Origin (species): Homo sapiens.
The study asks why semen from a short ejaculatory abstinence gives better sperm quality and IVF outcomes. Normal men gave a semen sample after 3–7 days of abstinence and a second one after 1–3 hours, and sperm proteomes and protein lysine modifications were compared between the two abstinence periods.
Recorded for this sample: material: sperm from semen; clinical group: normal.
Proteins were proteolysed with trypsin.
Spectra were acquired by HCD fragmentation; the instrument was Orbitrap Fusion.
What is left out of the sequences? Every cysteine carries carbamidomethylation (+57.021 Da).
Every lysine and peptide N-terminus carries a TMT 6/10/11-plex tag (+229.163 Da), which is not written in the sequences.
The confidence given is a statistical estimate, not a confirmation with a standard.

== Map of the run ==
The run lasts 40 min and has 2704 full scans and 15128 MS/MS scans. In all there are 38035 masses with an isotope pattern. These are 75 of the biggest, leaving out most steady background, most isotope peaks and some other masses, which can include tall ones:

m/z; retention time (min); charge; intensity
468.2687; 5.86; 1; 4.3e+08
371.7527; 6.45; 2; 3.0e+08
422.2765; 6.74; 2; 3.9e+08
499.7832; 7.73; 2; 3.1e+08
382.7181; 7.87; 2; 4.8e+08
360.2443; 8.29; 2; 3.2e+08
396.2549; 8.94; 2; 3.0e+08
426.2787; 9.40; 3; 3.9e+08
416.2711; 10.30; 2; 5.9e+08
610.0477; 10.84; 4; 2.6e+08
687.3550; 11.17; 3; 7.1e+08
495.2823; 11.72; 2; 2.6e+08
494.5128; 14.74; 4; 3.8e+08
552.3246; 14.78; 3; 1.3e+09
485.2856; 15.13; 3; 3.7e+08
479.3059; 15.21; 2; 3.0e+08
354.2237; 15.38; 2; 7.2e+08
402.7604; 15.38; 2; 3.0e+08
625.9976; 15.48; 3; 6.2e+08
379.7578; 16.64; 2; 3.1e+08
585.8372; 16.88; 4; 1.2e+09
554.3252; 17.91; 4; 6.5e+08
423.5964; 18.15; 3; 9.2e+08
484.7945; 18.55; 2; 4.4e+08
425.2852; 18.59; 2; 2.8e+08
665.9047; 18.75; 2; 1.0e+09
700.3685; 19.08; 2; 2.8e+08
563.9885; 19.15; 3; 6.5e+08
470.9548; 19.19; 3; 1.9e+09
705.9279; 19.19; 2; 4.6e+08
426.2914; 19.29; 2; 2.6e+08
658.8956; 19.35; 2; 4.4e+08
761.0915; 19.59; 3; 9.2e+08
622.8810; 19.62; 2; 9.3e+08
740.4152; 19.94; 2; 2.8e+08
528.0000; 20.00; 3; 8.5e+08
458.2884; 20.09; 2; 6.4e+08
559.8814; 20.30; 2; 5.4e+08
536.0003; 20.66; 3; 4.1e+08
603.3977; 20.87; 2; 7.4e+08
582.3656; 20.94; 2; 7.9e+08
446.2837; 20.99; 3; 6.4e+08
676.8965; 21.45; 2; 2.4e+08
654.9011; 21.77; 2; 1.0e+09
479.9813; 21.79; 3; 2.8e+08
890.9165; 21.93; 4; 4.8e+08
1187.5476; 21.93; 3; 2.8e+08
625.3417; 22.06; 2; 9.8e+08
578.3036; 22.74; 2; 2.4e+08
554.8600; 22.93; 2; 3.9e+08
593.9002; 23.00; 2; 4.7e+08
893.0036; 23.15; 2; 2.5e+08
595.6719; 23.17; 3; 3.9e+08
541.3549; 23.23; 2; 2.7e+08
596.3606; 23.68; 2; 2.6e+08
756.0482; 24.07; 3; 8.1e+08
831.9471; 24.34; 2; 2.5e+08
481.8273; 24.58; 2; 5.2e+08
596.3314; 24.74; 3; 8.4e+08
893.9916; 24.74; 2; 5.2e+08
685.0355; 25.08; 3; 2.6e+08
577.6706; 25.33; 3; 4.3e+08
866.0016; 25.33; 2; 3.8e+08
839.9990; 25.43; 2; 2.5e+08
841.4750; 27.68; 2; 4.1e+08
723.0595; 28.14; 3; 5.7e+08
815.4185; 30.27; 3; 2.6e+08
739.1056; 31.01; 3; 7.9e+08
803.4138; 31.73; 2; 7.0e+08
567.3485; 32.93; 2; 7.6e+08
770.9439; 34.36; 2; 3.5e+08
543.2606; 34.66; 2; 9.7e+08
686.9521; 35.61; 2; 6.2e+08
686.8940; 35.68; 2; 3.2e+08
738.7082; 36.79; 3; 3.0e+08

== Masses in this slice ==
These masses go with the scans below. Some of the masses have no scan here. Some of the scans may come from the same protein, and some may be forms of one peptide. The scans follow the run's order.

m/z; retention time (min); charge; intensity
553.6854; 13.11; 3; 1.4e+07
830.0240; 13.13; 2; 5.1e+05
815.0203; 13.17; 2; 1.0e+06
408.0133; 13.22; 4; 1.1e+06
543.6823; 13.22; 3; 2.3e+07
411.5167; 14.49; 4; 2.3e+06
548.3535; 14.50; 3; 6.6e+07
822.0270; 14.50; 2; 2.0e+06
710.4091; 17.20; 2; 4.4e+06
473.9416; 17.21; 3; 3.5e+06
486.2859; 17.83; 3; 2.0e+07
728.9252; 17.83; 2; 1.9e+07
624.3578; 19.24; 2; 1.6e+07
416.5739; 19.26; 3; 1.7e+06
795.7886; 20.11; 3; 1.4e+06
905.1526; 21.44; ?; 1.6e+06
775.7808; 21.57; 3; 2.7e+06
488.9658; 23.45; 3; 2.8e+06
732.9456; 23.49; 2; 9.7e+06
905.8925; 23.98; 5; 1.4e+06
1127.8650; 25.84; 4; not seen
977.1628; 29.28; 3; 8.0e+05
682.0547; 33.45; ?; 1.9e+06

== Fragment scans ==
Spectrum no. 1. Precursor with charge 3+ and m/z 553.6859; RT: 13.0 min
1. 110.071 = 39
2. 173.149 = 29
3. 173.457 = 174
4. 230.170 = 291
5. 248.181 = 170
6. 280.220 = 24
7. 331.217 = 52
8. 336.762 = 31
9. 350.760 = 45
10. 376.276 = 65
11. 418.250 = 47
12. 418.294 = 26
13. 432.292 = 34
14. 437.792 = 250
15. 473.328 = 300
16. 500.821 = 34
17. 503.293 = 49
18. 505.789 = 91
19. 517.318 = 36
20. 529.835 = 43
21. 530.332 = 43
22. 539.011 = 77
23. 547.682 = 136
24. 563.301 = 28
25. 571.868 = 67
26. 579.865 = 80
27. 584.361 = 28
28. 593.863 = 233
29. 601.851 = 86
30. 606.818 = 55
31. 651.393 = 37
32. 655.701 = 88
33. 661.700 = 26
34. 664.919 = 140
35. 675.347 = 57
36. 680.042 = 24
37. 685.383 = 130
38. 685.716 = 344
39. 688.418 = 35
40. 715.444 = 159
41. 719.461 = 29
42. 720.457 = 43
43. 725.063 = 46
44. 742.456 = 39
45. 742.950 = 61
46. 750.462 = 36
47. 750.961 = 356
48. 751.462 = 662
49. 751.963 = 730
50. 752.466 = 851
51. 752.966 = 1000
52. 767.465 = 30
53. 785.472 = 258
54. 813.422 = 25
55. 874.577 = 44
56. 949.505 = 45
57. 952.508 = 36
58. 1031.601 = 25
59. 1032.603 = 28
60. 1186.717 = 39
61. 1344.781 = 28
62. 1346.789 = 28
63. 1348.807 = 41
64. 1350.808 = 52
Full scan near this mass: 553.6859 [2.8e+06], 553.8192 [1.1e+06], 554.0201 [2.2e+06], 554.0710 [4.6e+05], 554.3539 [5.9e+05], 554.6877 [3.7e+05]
Fragment assignments: 376.28 y1, 473.33 y2, 688.42 y4, 785.47 y5, 571.87 y6 2+, 664.92 y8 2+, 331.22 b1, 418.25 b2, 517.32 b3, 874.58 b4, 437.79 b4 2+, 529.84 b6 2+, 1186.72 b7, 593.86 b7 2+, 584.36 y3-NH3, 767.47 y5-H2O, 547.68 p-H2O 3+, 230.17 cleaved tag, 530.33 b6 2+ M+1
Suggested sequence: TSVKPSQPK
Conf.: 0.99
Other candidates: none

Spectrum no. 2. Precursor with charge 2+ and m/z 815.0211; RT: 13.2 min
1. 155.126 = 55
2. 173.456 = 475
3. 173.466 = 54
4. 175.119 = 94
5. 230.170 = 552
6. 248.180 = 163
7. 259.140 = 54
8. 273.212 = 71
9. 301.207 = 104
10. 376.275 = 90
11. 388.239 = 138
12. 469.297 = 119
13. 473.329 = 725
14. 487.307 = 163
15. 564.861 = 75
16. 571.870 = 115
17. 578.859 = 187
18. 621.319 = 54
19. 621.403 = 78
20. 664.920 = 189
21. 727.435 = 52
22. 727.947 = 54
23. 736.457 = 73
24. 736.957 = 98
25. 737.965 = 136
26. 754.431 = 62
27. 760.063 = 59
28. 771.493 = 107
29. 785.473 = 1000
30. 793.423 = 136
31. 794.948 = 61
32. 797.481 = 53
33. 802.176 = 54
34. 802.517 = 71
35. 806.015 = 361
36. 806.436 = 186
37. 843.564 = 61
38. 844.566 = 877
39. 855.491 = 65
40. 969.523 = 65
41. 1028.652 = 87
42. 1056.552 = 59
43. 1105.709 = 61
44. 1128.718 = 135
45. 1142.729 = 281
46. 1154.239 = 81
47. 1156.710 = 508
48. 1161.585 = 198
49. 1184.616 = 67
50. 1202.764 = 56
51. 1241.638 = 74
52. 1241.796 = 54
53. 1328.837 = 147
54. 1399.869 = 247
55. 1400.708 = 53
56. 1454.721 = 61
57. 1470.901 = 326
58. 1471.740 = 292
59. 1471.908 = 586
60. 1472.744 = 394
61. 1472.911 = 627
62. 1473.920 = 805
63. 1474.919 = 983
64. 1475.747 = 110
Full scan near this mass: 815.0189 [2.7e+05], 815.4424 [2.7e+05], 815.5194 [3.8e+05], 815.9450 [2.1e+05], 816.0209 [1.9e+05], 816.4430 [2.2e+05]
Fragment assignments: 376.28 y1, 473.33 y2, 785.47 y5, 1142.73 y6, 571.87 y6 2+, 1241.80 y7, 621.40 y7 2+, 1328.84 y8, 664.92 y8 2+, 301.21 b1, 388.24 b2, 487.31 b3, 844.57 b4, 1028.65 b6, 1156.71 b7, 578.86 b7 2+, 469.30 b3-H2O, 273.21 a1, 1128.72 a7, 806.02 p-H2O 2+, 230.17 cleaved tag
Suggested sequence: ASVKPSQPK
Conf.: 0.99
Other candidates: none

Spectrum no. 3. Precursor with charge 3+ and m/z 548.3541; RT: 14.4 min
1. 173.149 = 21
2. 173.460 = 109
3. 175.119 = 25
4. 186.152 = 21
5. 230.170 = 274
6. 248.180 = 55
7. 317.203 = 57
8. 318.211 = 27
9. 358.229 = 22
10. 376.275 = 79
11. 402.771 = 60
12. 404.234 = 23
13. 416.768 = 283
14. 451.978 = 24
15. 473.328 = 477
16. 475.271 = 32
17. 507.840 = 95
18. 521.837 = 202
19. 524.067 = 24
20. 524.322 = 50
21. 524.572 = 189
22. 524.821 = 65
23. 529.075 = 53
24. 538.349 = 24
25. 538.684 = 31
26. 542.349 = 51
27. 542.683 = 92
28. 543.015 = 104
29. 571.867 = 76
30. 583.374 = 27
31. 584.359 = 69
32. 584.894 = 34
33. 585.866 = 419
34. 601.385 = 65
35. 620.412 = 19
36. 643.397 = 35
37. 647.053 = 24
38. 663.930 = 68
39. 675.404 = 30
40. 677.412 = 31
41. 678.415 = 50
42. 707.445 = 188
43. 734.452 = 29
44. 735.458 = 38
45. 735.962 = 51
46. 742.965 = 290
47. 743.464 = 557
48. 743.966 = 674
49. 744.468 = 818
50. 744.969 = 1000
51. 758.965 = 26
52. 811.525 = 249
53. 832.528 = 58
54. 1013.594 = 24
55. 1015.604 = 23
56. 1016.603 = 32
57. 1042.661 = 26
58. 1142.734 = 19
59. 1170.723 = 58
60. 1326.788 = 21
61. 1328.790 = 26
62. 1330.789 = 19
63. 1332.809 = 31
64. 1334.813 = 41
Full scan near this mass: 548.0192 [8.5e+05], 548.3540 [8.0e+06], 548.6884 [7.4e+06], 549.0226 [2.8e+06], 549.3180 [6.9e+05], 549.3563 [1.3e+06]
Fragment assignments: 376.28 y1, 473.33 y2, 601.39 y3, 811.53 y5, 584.89 y6 2+, 620.41 y7 2+, 663.93 y8 2+, 317.20 b1, 404.23 b2, 475.27 b3, 832.53 b4, 416.77 b4 2+, 1042.66 b6, 521.84 b6 2+, 1170.72 b7, 585.87 b7 2+, 583.37 y3-H2O, 584.36 y3-NH3, 1142.73 a7, 542.35 p-H2O 3+, 542.68 p-NH3 3+, 230.17 cleaved tag, 543.02 p-NH3 3+ M+1
Suggested sequence: SSAKPIQPK
Conf.: 0.99
Other candidates: none

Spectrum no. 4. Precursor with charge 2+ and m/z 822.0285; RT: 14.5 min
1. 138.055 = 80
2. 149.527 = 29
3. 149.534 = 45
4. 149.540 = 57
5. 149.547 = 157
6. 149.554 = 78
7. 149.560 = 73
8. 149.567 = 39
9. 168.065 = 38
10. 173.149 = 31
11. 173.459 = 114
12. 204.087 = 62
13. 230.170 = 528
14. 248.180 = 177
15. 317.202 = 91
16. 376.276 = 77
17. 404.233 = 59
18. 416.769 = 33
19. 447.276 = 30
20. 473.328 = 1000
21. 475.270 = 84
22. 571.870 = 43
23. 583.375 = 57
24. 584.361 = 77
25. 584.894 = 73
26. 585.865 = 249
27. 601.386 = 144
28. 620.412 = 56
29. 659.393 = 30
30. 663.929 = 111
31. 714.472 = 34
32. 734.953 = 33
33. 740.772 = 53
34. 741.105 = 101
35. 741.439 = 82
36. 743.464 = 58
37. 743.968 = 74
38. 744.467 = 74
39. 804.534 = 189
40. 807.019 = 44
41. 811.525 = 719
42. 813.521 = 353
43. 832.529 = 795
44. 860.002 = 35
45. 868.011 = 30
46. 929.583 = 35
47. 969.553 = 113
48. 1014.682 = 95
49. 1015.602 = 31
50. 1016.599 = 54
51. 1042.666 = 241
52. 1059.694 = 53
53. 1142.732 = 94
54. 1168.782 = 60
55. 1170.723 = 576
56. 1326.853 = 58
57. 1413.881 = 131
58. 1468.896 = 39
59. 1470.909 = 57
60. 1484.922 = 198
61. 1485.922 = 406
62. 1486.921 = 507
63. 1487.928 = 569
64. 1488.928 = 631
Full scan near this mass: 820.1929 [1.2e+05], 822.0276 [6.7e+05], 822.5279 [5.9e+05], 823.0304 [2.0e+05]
Same neutral mass as scan 3, in a different charge state and at about the same time. Shared peaks include that scan's b7 2+, y1, y2, y3, y5, y6 2+, y7 2+ and y8 2+.
Fragment assignments: 376.28 y1, 473.33 y2, 601.39 y3, 714.47 y4, 811.53 y5, 1168.78 y6, 584.89 y6 2+, 620.41 y7 2+, 1326.85 y8, 663.93 y8 2+, 317.20 b1, 404.23 b2, 475.27 b3, 832.53 b4, 416.77 b4 2+, 929.58 b5, 1042.67 b6, 1170.72 b7, 585.87 b7 2+, 583.38 y3-H2O, 584.36 y3-NH3, 447.28 a3, 804.53 a4, 1142.73 a7, 230.17 cleaved tag
Suggested sequence: SSAKPIQPK
Conf.: 0.99
Other candidates: none

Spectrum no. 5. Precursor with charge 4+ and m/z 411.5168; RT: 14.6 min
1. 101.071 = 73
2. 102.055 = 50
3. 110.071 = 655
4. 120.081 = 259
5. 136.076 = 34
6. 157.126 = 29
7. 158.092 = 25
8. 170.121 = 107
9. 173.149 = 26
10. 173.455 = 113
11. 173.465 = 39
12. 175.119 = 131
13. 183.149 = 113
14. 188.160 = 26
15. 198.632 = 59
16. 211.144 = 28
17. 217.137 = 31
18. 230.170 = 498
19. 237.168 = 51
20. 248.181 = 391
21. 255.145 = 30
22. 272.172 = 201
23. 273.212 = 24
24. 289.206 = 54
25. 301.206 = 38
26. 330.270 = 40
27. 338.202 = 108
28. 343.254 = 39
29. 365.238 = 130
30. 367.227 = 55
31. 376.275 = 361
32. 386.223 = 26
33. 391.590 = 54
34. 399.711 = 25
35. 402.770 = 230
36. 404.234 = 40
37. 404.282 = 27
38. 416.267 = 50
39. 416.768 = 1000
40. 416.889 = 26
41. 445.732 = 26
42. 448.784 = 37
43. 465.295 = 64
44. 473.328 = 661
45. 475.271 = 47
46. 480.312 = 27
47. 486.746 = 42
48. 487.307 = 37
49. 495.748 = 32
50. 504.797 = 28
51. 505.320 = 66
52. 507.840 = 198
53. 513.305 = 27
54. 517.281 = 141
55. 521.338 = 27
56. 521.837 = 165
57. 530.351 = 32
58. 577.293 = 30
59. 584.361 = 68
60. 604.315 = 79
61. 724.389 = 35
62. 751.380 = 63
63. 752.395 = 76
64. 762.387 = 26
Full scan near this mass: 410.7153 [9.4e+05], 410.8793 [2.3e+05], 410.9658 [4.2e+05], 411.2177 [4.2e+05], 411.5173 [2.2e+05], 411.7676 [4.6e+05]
Same neutral mass as scan 3, in a different charge state and at about the same time. The peaks in common include that scan's b2, b3, b4 2+, b6 2+, y1 and y2.
Fragment assignments: 376.28 y1, 473.33 y2, 237.17 y2 2+, 404.23 b2, 475.27 b3, 416.77 b4 2+, 465.30 b5 2+, 521.84 b6 2+, 584.36 y3-NH3, 386.22 b2-H2O, 289.21 a1, 101.07 immonium Q, 230.17 cleaved tag
Suggested sequence: SSAKPIQPK
Conf.: 0.99
Other candidates: none

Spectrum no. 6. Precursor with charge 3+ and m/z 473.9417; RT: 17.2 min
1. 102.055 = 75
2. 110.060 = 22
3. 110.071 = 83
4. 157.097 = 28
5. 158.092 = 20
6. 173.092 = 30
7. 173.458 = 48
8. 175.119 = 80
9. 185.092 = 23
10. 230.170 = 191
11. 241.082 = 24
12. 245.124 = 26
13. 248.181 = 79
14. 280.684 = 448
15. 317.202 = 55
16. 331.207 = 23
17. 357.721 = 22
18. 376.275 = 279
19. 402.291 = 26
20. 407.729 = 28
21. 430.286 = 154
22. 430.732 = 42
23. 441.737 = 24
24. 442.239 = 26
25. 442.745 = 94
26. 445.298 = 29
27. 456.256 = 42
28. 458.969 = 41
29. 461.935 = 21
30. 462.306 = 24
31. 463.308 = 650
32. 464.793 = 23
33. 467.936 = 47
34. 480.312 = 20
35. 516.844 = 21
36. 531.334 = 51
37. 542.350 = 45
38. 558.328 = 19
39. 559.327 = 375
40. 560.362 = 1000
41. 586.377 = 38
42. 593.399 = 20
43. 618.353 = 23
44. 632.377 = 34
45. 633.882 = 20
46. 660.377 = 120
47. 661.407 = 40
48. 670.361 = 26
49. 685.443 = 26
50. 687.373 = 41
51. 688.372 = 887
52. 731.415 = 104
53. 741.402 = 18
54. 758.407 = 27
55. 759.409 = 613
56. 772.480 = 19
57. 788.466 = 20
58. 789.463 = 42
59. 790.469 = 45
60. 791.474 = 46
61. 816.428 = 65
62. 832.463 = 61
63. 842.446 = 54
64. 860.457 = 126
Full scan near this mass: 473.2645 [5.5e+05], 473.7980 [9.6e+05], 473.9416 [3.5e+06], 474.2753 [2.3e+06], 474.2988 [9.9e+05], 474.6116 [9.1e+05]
Fragment assignments: 376.28 y1, 463.31 y2, 560.36 y3, 280.68 y3 2+, 661.41 y4, 331.21 y4 2+, 317.20 b1, 430.29 b2, 559.33 b3, 688.37 b4, 759.41 b5, 860.46 b6, 445.30 y2-H2O, 542.35 y3-H2O, 357.72 y5-H2O 2+, 670.36 b4-H2O, 741.40 b5-H2O, 842.45 b6-H2O, 402.29 a2, 531.33 a3, 660.38 a4, 731.42 a5, 832.46 a6, 467.94 p-H2O 3+, 157.10 int PS-CO, 173.09 int AT, 185.09 int PS, 102.06 immonium E, 230.17 cleaved tag
Suggested sequence: SLEEATPSK
Conf.: 0.99
Other candidates: none

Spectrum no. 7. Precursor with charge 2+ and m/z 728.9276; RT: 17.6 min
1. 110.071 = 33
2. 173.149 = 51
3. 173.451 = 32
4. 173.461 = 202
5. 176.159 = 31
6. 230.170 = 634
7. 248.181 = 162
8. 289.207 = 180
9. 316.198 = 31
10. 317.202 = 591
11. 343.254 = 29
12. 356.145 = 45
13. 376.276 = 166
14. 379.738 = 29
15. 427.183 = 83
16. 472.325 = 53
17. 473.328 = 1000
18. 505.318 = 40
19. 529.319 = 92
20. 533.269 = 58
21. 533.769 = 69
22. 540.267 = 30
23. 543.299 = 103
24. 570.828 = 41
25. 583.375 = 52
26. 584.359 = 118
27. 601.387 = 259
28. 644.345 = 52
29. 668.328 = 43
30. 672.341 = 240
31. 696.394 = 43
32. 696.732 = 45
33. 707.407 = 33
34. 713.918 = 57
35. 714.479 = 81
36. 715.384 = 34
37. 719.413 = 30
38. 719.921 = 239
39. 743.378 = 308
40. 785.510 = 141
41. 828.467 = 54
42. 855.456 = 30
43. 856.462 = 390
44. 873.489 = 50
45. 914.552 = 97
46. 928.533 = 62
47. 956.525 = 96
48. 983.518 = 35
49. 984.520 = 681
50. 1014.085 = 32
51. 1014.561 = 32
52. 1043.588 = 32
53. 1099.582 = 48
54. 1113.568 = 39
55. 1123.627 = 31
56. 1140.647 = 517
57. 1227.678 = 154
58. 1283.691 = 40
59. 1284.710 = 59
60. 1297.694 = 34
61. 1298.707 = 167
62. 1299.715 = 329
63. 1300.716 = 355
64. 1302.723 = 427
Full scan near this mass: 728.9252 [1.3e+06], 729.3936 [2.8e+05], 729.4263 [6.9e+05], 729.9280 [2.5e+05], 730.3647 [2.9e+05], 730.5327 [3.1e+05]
Fragment assignments: 376.28 y1, 473.33 y2, 601.39 y3, 714.48 y4, 785.51 y5, 914.55 y6, 1043.59 y7, 1140.65 y8, 570.83 y8 2+, 317.20 b1, 543.30 b3, 672.34 b4, 743.38 b5, 856.46 b6, 984.52 b7, 583.38 y3-H2O, 584.36 y3-NH3, 1123.63 y8-NH3, 289.21 a1, 644.35 a4, 715.38 a5, 828.47 a6, 956.53 a7, 719.92 p-H2O 2+, 356.15 int PEE, 427.18 int PEEA, 540.27 int PEEAI, 668.33 int PEEAIQ, 230.17 cleaved tag
Suggested sequence: SPEEAIQPK
Conf.: 0.99
Other candidates: none

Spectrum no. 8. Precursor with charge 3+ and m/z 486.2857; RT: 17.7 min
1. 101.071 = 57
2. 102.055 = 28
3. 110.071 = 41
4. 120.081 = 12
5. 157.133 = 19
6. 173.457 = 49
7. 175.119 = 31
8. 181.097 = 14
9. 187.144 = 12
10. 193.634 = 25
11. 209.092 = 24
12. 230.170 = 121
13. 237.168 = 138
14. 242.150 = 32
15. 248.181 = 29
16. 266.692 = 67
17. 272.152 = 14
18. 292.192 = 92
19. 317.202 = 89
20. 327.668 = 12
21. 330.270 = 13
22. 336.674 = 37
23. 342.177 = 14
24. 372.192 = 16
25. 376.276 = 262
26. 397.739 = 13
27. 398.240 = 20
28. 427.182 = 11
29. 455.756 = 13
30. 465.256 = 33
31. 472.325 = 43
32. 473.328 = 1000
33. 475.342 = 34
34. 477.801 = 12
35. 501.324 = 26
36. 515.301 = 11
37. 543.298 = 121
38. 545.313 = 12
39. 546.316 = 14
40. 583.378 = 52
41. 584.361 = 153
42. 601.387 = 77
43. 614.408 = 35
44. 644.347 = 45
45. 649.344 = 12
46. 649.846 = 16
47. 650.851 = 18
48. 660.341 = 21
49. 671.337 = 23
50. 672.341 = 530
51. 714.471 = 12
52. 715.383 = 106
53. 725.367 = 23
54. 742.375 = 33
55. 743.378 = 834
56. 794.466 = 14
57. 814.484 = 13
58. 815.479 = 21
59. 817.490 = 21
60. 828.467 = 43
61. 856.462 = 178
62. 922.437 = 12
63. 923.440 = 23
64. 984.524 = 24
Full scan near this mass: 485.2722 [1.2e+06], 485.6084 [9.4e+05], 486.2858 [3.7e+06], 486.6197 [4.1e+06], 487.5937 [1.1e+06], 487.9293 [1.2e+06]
Same neutral mass as scan 7, at another charge and at about the same time. Recurring here: scan 7's b4, b5, b6, b7, y1, y2, y3 and y4.
Fragment assignments: 376.28 y1, 473.33 y2, 237.17 y2 2+, 601.39 y3, 714.47 y4, 317.20 b1, 543.30 b3, 672.34 b4, 743.38 b5, 856.46 b6, 984.52 b7, 583.38 y3-H2O, 584.36 y3-NH3, 725.37 b5-H2O, 515.30 a3, 644.35 a4, 715.38 a5, 828.47 a6, 242.15 int IQ, 427.18 int PEEA, 101.07 immonium Q, 102.06 immonium E, 230.17 cleaved tag
Suggested sequence: SPEEAIQPK
Conf.: 0.99
Other candidates: none

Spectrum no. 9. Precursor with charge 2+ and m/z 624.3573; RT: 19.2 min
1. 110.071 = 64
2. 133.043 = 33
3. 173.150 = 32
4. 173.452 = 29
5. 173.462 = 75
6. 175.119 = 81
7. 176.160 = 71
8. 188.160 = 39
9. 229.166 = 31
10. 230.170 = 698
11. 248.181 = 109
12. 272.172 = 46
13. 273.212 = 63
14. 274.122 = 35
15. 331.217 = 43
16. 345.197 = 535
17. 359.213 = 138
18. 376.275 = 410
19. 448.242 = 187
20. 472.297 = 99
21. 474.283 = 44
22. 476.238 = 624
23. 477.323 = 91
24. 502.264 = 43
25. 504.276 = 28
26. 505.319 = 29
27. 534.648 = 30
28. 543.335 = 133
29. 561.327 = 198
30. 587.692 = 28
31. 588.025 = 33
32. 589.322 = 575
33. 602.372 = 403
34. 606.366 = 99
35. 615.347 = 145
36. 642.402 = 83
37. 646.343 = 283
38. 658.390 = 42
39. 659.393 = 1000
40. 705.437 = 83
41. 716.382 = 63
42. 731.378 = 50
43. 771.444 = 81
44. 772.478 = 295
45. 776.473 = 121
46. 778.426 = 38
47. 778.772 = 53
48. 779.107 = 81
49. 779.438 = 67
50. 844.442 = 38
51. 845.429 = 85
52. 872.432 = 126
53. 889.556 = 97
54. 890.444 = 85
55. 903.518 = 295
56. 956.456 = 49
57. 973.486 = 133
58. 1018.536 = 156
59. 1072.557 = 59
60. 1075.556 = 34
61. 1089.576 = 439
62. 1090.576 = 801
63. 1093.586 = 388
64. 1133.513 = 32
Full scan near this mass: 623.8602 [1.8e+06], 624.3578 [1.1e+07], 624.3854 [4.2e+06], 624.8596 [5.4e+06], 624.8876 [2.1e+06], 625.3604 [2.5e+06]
Fragment assignments: 376.28 y1, 505.32 y2, 602.37 y3, 659.39 y4, 772.48 y5, 903.52 y6, 345.20 b1, 476.24 b2, 589.32 b3, 646.34 b4, 872.43 b6, 448.24 a2, 561.33 a3, 844.44 a6, 615.35 p-H2O 2+, 230.17 cleaved tag
Suggested sequence: DMIGPEK
Conf.: 0.99
Other candidates: none
Another precursor seems to contribute: ELAVETK [z=2] - 472.30 b2, 477.32 y2, 543.34 b3, 606.37 y3, 642.40 b4, 705.44 y4, 771.44 b5, 776.47 y5, 889.56 y6

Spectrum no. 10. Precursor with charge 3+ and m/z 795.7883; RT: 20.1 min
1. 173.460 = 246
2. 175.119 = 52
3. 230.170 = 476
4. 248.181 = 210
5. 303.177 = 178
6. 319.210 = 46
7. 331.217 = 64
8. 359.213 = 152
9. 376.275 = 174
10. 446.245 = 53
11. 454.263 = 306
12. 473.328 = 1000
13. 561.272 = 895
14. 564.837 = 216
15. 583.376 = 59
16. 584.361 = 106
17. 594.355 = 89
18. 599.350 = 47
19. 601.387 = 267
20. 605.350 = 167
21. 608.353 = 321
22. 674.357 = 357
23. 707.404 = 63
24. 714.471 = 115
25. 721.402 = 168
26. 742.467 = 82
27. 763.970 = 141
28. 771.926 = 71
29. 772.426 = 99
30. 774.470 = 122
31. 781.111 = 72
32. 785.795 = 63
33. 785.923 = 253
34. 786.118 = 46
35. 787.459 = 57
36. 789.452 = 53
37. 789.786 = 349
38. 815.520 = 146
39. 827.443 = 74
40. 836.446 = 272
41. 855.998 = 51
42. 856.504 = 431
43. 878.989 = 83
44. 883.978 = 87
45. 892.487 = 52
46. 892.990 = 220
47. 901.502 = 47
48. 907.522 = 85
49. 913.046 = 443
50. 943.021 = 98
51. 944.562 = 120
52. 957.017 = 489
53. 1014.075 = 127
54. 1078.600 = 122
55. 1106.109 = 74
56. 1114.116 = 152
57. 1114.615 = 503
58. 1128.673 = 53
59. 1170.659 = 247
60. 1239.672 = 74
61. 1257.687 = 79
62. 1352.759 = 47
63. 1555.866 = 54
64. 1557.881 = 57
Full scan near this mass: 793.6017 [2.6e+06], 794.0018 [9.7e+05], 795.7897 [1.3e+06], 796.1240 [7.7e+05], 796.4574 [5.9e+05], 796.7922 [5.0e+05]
Fragment assignments: 376.28 y1, 473.33 y2, 601.39 y3, 714.47 y4, 815.52 y5, 944.56 y6, 1170.66 y8, 1257.69 y9, 856.50 y11 2+, 913.05 y12 2+, 1014.08 y14 2+, 359.21 b1, 446.25 b2, 561.27 b3, 674.36 b4, 1128.67 b6, 564.84 b6 2+, 608.35 b7 2+, 721.40 b9 2+, 785.92 b10 2+, 836.45 b11 2+, 892.99 b12 2+, 957.02 b13 2+, 583.38 y3-H2O, 584.36 y3-NH3, 1239.67 y9-H2O, 599.35 b7-H2O 2+, 827.44 b11-H2O 2+, 883.98 b12-H2O 2+, 331.22 a1, 789.79 p-H2O 3+, 230.17 cleaved tag
Suggested sequence: ESDIPKSPEETIQPK
Conf.: 0.99
Other candidates: none

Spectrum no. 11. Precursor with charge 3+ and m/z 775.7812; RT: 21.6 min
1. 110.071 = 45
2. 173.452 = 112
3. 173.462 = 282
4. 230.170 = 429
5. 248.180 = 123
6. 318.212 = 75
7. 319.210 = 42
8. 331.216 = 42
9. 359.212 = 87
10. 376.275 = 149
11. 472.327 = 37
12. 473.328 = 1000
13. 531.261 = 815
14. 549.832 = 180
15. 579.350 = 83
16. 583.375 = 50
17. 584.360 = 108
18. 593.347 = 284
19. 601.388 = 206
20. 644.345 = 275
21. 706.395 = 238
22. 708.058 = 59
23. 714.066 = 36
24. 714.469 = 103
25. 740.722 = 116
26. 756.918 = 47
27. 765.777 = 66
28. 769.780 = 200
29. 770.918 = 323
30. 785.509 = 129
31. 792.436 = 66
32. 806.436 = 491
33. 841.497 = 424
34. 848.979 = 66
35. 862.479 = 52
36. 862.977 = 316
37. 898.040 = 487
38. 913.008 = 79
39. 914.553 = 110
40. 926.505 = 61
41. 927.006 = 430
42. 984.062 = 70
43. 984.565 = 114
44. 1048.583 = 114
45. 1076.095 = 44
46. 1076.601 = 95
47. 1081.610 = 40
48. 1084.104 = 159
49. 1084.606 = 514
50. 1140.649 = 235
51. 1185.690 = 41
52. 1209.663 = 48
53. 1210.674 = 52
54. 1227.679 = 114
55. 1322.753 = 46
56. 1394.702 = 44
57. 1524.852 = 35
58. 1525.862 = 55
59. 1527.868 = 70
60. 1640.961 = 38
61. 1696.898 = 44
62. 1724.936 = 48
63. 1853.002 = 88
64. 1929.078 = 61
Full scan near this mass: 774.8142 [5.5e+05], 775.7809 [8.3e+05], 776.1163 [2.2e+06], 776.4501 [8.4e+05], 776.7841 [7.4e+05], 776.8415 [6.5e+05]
Against scan 7, the neutral mass is about 868.48 Da heavier. Shared peaks include that scan's y1, y2, y3, y4, y5, y6 and y8. Shifted by that mass: scan 7's b1 to 1185.69 (b7 here), b6 to 1724.94 (b12 here), b7 to 1853.00 (b13 here).
Fragment assignments: 376.28 y1, 473.33 y2, 601.39 y3, 714.47 y4, 785.51 y5, 914.55 y6, 1140.65 y8, 1227.68 y9, 841.50 y11 2+, 898.04 y12 2+, 984.06 y14 2+, 359.21 b1, 531.26 b3, 644.35 b4, 549.83 b6 2+, 1185.69 b7, 593.35 b7 2+, 706.40 b9 2+, 770.92 b10 2+, 806.44 b11 2+, 1724.94 b12, 862.98 b12 2+, 1853.00 b13, 927.01 b13 2+, 583.38 y3-H2O, 584.36 y3-NH3, 1209.66 y9-H2O, 331.22 a1, 769.78 p-H2O 3+, 230.17 cleaved tag, 984.57 y14 2+ M+1, 1210.67 y9-H2O M+1
Suggested sequence: EGDIPKSPEEAIQPK
Conf.: 0.99
Other candidates: none

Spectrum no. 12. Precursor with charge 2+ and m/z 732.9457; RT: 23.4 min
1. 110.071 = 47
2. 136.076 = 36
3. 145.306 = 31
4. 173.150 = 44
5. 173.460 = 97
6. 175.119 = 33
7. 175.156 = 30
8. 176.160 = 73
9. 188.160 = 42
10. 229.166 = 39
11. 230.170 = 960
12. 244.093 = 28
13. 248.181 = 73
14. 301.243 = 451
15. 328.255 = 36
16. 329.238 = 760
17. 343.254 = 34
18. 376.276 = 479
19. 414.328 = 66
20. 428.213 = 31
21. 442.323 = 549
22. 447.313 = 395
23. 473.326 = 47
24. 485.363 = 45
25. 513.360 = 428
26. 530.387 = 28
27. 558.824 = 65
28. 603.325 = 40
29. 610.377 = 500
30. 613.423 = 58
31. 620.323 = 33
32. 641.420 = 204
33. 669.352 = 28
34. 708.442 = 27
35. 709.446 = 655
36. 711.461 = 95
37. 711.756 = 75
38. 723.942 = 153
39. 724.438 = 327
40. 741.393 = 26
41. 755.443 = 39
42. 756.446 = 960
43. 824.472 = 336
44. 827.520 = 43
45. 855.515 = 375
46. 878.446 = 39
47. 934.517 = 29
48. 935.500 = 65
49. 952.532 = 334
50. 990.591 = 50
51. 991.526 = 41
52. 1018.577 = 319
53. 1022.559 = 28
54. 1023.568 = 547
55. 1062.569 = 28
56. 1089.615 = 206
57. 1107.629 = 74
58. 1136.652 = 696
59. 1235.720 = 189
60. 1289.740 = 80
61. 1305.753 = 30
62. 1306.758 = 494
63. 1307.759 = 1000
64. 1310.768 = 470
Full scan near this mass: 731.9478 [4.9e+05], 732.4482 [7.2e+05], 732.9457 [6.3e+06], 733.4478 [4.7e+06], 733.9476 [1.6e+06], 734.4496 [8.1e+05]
Fragment assignments: 376.28 y1, 447.31 y2, 610.38 y3, 709.45 y4, 824.47 y5, 952.53 y6, 1023.57 y7, 1136.65 y8, 329.24 b1, 442.32 b2, 513.36 b3, 641.42 b4, 756.45 b5, 855.52 b6, 1018.58 b7, 1089.62 b8, 934.52 y6-H2O, 935.50 y6-NH3, 301.24 a1, 414.33 a2, 485.36 a3, 613.42 a4, 827.52 a6, 723.94 p-H2O 2+, 724.44 p-NH3 2+, 244.09 int QD, 428.21 int LAQD, 136.08 immonium Y, 230.17 cleaved tag
Suggested sequence: VLAQDVYAK
Conf.: 0.99
Other candidates: none

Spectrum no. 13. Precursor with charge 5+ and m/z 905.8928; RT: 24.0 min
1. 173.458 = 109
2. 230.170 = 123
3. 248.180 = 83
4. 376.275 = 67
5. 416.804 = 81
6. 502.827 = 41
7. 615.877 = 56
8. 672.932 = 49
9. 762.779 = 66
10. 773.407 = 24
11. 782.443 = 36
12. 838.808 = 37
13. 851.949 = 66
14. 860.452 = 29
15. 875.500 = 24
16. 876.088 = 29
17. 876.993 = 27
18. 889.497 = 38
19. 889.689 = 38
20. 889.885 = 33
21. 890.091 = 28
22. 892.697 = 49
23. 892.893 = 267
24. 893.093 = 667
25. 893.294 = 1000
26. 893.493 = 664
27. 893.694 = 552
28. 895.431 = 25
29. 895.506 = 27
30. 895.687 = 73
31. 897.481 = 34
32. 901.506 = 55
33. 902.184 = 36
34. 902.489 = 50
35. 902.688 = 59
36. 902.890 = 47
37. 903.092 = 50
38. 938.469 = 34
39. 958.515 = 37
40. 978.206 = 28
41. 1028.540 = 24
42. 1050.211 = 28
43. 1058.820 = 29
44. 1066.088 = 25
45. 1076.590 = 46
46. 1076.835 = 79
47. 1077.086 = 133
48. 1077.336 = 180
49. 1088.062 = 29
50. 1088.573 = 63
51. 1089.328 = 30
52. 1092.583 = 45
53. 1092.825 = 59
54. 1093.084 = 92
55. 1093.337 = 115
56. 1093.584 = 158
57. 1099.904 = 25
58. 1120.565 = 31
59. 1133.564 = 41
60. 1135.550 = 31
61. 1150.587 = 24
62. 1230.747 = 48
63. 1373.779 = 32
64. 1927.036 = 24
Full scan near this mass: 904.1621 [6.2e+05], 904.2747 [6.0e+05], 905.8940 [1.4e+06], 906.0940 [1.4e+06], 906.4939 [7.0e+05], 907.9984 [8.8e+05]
Fragment assignments: 376.28 y1, 416.80 y3 2+, 502.83 y5 2+, 1230.75 y7, 615.88 y7 2+, 860.45 b6, 851.95 b12 2+, 762.78 b15 3+, 892.89 p-CH4SO 5+, 230.17 cleaved tag, 893.09 p-CH4SO 5+ M+1, 893.29 p-CH4SO 5+ M+2, 893.49 p-CH4SO 5+ M+3
Suggested sequence: SLEEATPSKEGDILKPEEETM(ox)EFPEGDKVK isolated at M+1
Conf.: 0.60
Other candidates: another sequence or form (0.40)

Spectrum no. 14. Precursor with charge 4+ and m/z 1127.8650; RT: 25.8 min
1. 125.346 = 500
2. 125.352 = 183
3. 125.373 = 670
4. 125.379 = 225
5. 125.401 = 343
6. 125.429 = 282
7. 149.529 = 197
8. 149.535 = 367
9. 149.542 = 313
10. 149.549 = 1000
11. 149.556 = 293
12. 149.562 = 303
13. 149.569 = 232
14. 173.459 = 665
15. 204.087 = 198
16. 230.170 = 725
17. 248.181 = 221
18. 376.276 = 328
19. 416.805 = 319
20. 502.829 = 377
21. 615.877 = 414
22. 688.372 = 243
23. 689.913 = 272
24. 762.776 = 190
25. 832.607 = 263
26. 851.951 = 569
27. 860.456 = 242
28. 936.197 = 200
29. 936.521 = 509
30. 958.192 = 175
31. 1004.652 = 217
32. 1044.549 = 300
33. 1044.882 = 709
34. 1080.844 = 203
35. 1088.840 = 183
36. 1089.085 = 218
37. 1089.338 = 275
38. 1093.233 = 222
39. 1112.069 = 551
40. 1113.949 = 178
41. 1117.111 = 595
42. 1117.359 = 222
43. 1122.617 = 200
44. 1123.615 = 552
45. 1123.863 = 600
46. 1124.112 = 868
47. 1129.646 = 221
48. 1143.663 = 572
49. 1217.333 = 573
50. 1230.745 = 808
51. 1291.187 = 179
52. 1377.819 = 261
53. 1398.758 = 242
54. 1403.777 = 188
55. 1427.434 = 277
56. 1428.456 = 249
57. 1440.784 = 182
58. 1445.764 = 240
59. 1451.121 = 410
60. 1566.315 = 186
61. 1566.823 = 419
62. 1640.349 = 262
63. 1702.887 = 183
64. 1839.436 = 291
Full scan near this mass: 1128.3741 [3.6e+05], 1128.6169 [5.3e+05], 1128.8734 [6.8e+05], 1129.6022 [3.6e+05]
Compared with scan 6, this peptide measures about 3088.63 Da heavier. The peaks in common include that scan's b4, b6 and y1.
Fragment assignments: 376.28 y1, 832.61 y3, 416.81 y3 2+, 1004.65 y5, 502.83 y5 2+, 1230.75 y7, 615.88 y7 2+, 1377.82 y8, 1112.07 y15 2+, 1403.78 y18 2+, 936.20 y18 3+, 688.37 b4, 860.46 b6, 1044.55 b8, 1702.89 b12, 851.95 b12 2+, 1143.66 b15 2+, 762.78 b15 3+, 1566.32 b22 2+, 1123.62 p-NH3 4+, 230.17 cleaved tag, 1123.86 p-NH3 4+ M+1, 1124.11 p-NH3 4+ M+2, 1566.82 b22 2+ M+1
Suggested sequence: SLEEATPSKEGDILKPEEETMEFPEGDKVK
Conf.: 0.90
Other candidates: none

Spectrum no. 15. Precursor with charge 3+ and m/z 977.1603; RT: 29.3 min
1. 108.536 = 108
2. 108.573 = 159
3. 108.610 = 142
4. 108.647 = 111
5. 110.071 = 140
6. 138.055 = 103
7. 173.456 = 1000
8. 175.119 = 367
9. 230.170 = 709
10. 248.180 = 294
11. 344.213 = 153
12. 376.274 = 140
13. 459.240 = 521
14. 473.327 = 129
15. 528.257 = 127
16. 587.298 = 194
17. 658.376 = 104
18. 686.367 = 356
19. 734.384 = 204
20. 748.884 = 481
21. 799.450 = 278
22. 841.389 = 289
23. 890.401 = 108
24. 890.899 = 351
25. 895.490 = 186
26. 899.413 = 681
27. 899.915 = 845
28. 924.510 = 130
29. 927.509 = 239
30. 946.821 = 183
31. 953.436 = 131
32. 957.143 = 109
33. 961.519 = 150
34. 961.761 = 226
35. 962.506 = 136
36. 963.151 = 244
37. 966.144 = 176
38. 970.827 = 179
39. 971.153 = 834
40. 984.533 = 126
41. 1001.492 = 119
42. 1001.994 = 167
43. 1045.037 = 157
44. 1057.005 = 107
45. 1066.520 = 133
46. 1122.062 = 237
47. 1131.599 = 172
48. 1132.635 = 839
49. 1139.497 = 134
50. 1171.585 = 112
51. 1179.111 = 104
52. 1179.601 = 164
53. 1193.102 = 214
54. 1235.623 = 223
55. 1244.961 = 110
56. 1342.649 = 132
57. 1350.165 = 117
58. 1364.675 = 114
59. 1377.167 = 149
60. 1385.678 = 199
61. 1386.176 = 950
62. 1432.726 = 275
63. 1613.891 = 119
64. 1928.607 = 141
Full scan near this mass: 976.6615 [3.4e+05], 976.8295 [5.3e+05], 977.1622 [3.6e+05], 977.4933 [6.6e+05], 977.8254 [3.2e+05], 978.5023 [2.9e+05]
Fragment assignments: 175.12 y1, 953.44 y7, 1139.50 y9, 748.88 y10 2+, 1001.49 y15 2+, 1122.06 y17 2+, 1171.59 y18 2+, 1235.62 y19 2+, 344.21 b1, 459.24 b2, 587.30 b3, 686.37 b4, 799.45 b5, 927.51 b6, 984.53 b7, 1131.60 b8, 1432.73 b11, 895.49 b12 2+, 528.26 y4-NH3, 1057.01 y16-NH3 2+, 658.38 a4, 970.83 p-H2O 3+, 971.15 p-NH3 3+, 230.17 cleaved tag, 1001.99 y15 2+ M+1
Suggested sequence: NDQVLQGFSVDKGEFTCPLCR isolated at M+1
Conf.: 0.99
Other candidates: none

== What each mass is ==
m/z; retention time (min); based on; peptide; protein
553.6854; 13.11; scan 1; TSVKPSQPK; TXNDC2
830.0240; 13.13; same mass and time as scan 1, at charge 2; TSVKPSQPK; TXNDC2
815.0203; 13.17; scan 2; ASVKPSQPK; TXNDC2
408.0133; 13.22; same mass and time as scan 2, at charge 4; ASVKPSQPK; TXNDC2
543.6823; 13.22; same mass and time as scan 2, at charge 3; ASVKPSQPK; TXNDC2
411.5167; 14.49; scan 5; SSAKPIQPK; TXNDC2
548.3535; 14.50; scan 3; SSAKPIQPK; TXNDC2
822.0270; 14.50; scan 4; SSAKPIQPK; TXNDC2
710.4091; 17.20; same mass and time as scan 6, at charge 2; SLEEATPSK; TXNDC2
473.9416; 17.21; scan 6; SLEEATPSK; TXNDC2
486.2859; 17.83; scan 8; SPEEAIQPK; TXNDC2
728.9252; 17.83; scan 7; SPEEAIQPK; TXNDC2
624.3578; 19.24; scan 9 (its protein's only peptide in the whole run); DMIGPEK; ENOSF1 (rests on one peptide)
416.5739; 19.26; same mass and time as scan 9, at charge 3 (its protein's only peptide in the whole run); DMIGPEK; ENOSF1 (rests on one peptide)
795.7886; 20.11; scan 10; ESDIPKSPEETIQPK; TXNDC2
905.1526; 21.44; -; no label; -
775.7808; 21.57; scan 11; EGDIPKSPEEAIQPK; TXNDC2
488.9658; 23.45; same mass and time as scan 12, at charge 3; VLAQDVYAK; GPHN
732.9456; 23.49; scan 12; VLAQDVYAK; GPHN
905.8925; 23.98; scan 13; SLEEATPSKEGDILKPEEETM(ox)EFPEGDKVK isolated at M+1 (uncertain); TXNDC2, if the peptide is right
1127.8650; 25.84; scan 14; SLEEATPSKEGDILKPEEETMEFPEGDKVK; TXNDC2
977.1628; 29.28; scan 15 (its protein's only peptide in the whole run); NDQVLQGFSVDKGEFTCPLCR isolated at M+1; UBR3 (rests on one peptide)
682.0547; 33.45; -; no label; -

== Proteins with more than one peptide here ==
- Scans 1, 2, 3, 4, 5, 6, 7, 8, 10, 11 and 14: 8 peptides of Thioredoxin domain-containing protein 2 (TXNDC2, Q86VQ3). These scans cover residues 152-160, 167-175, 227-250, 287-295, 311-325 and 422-451 of its 553 residues. Scan 13 may belong here too.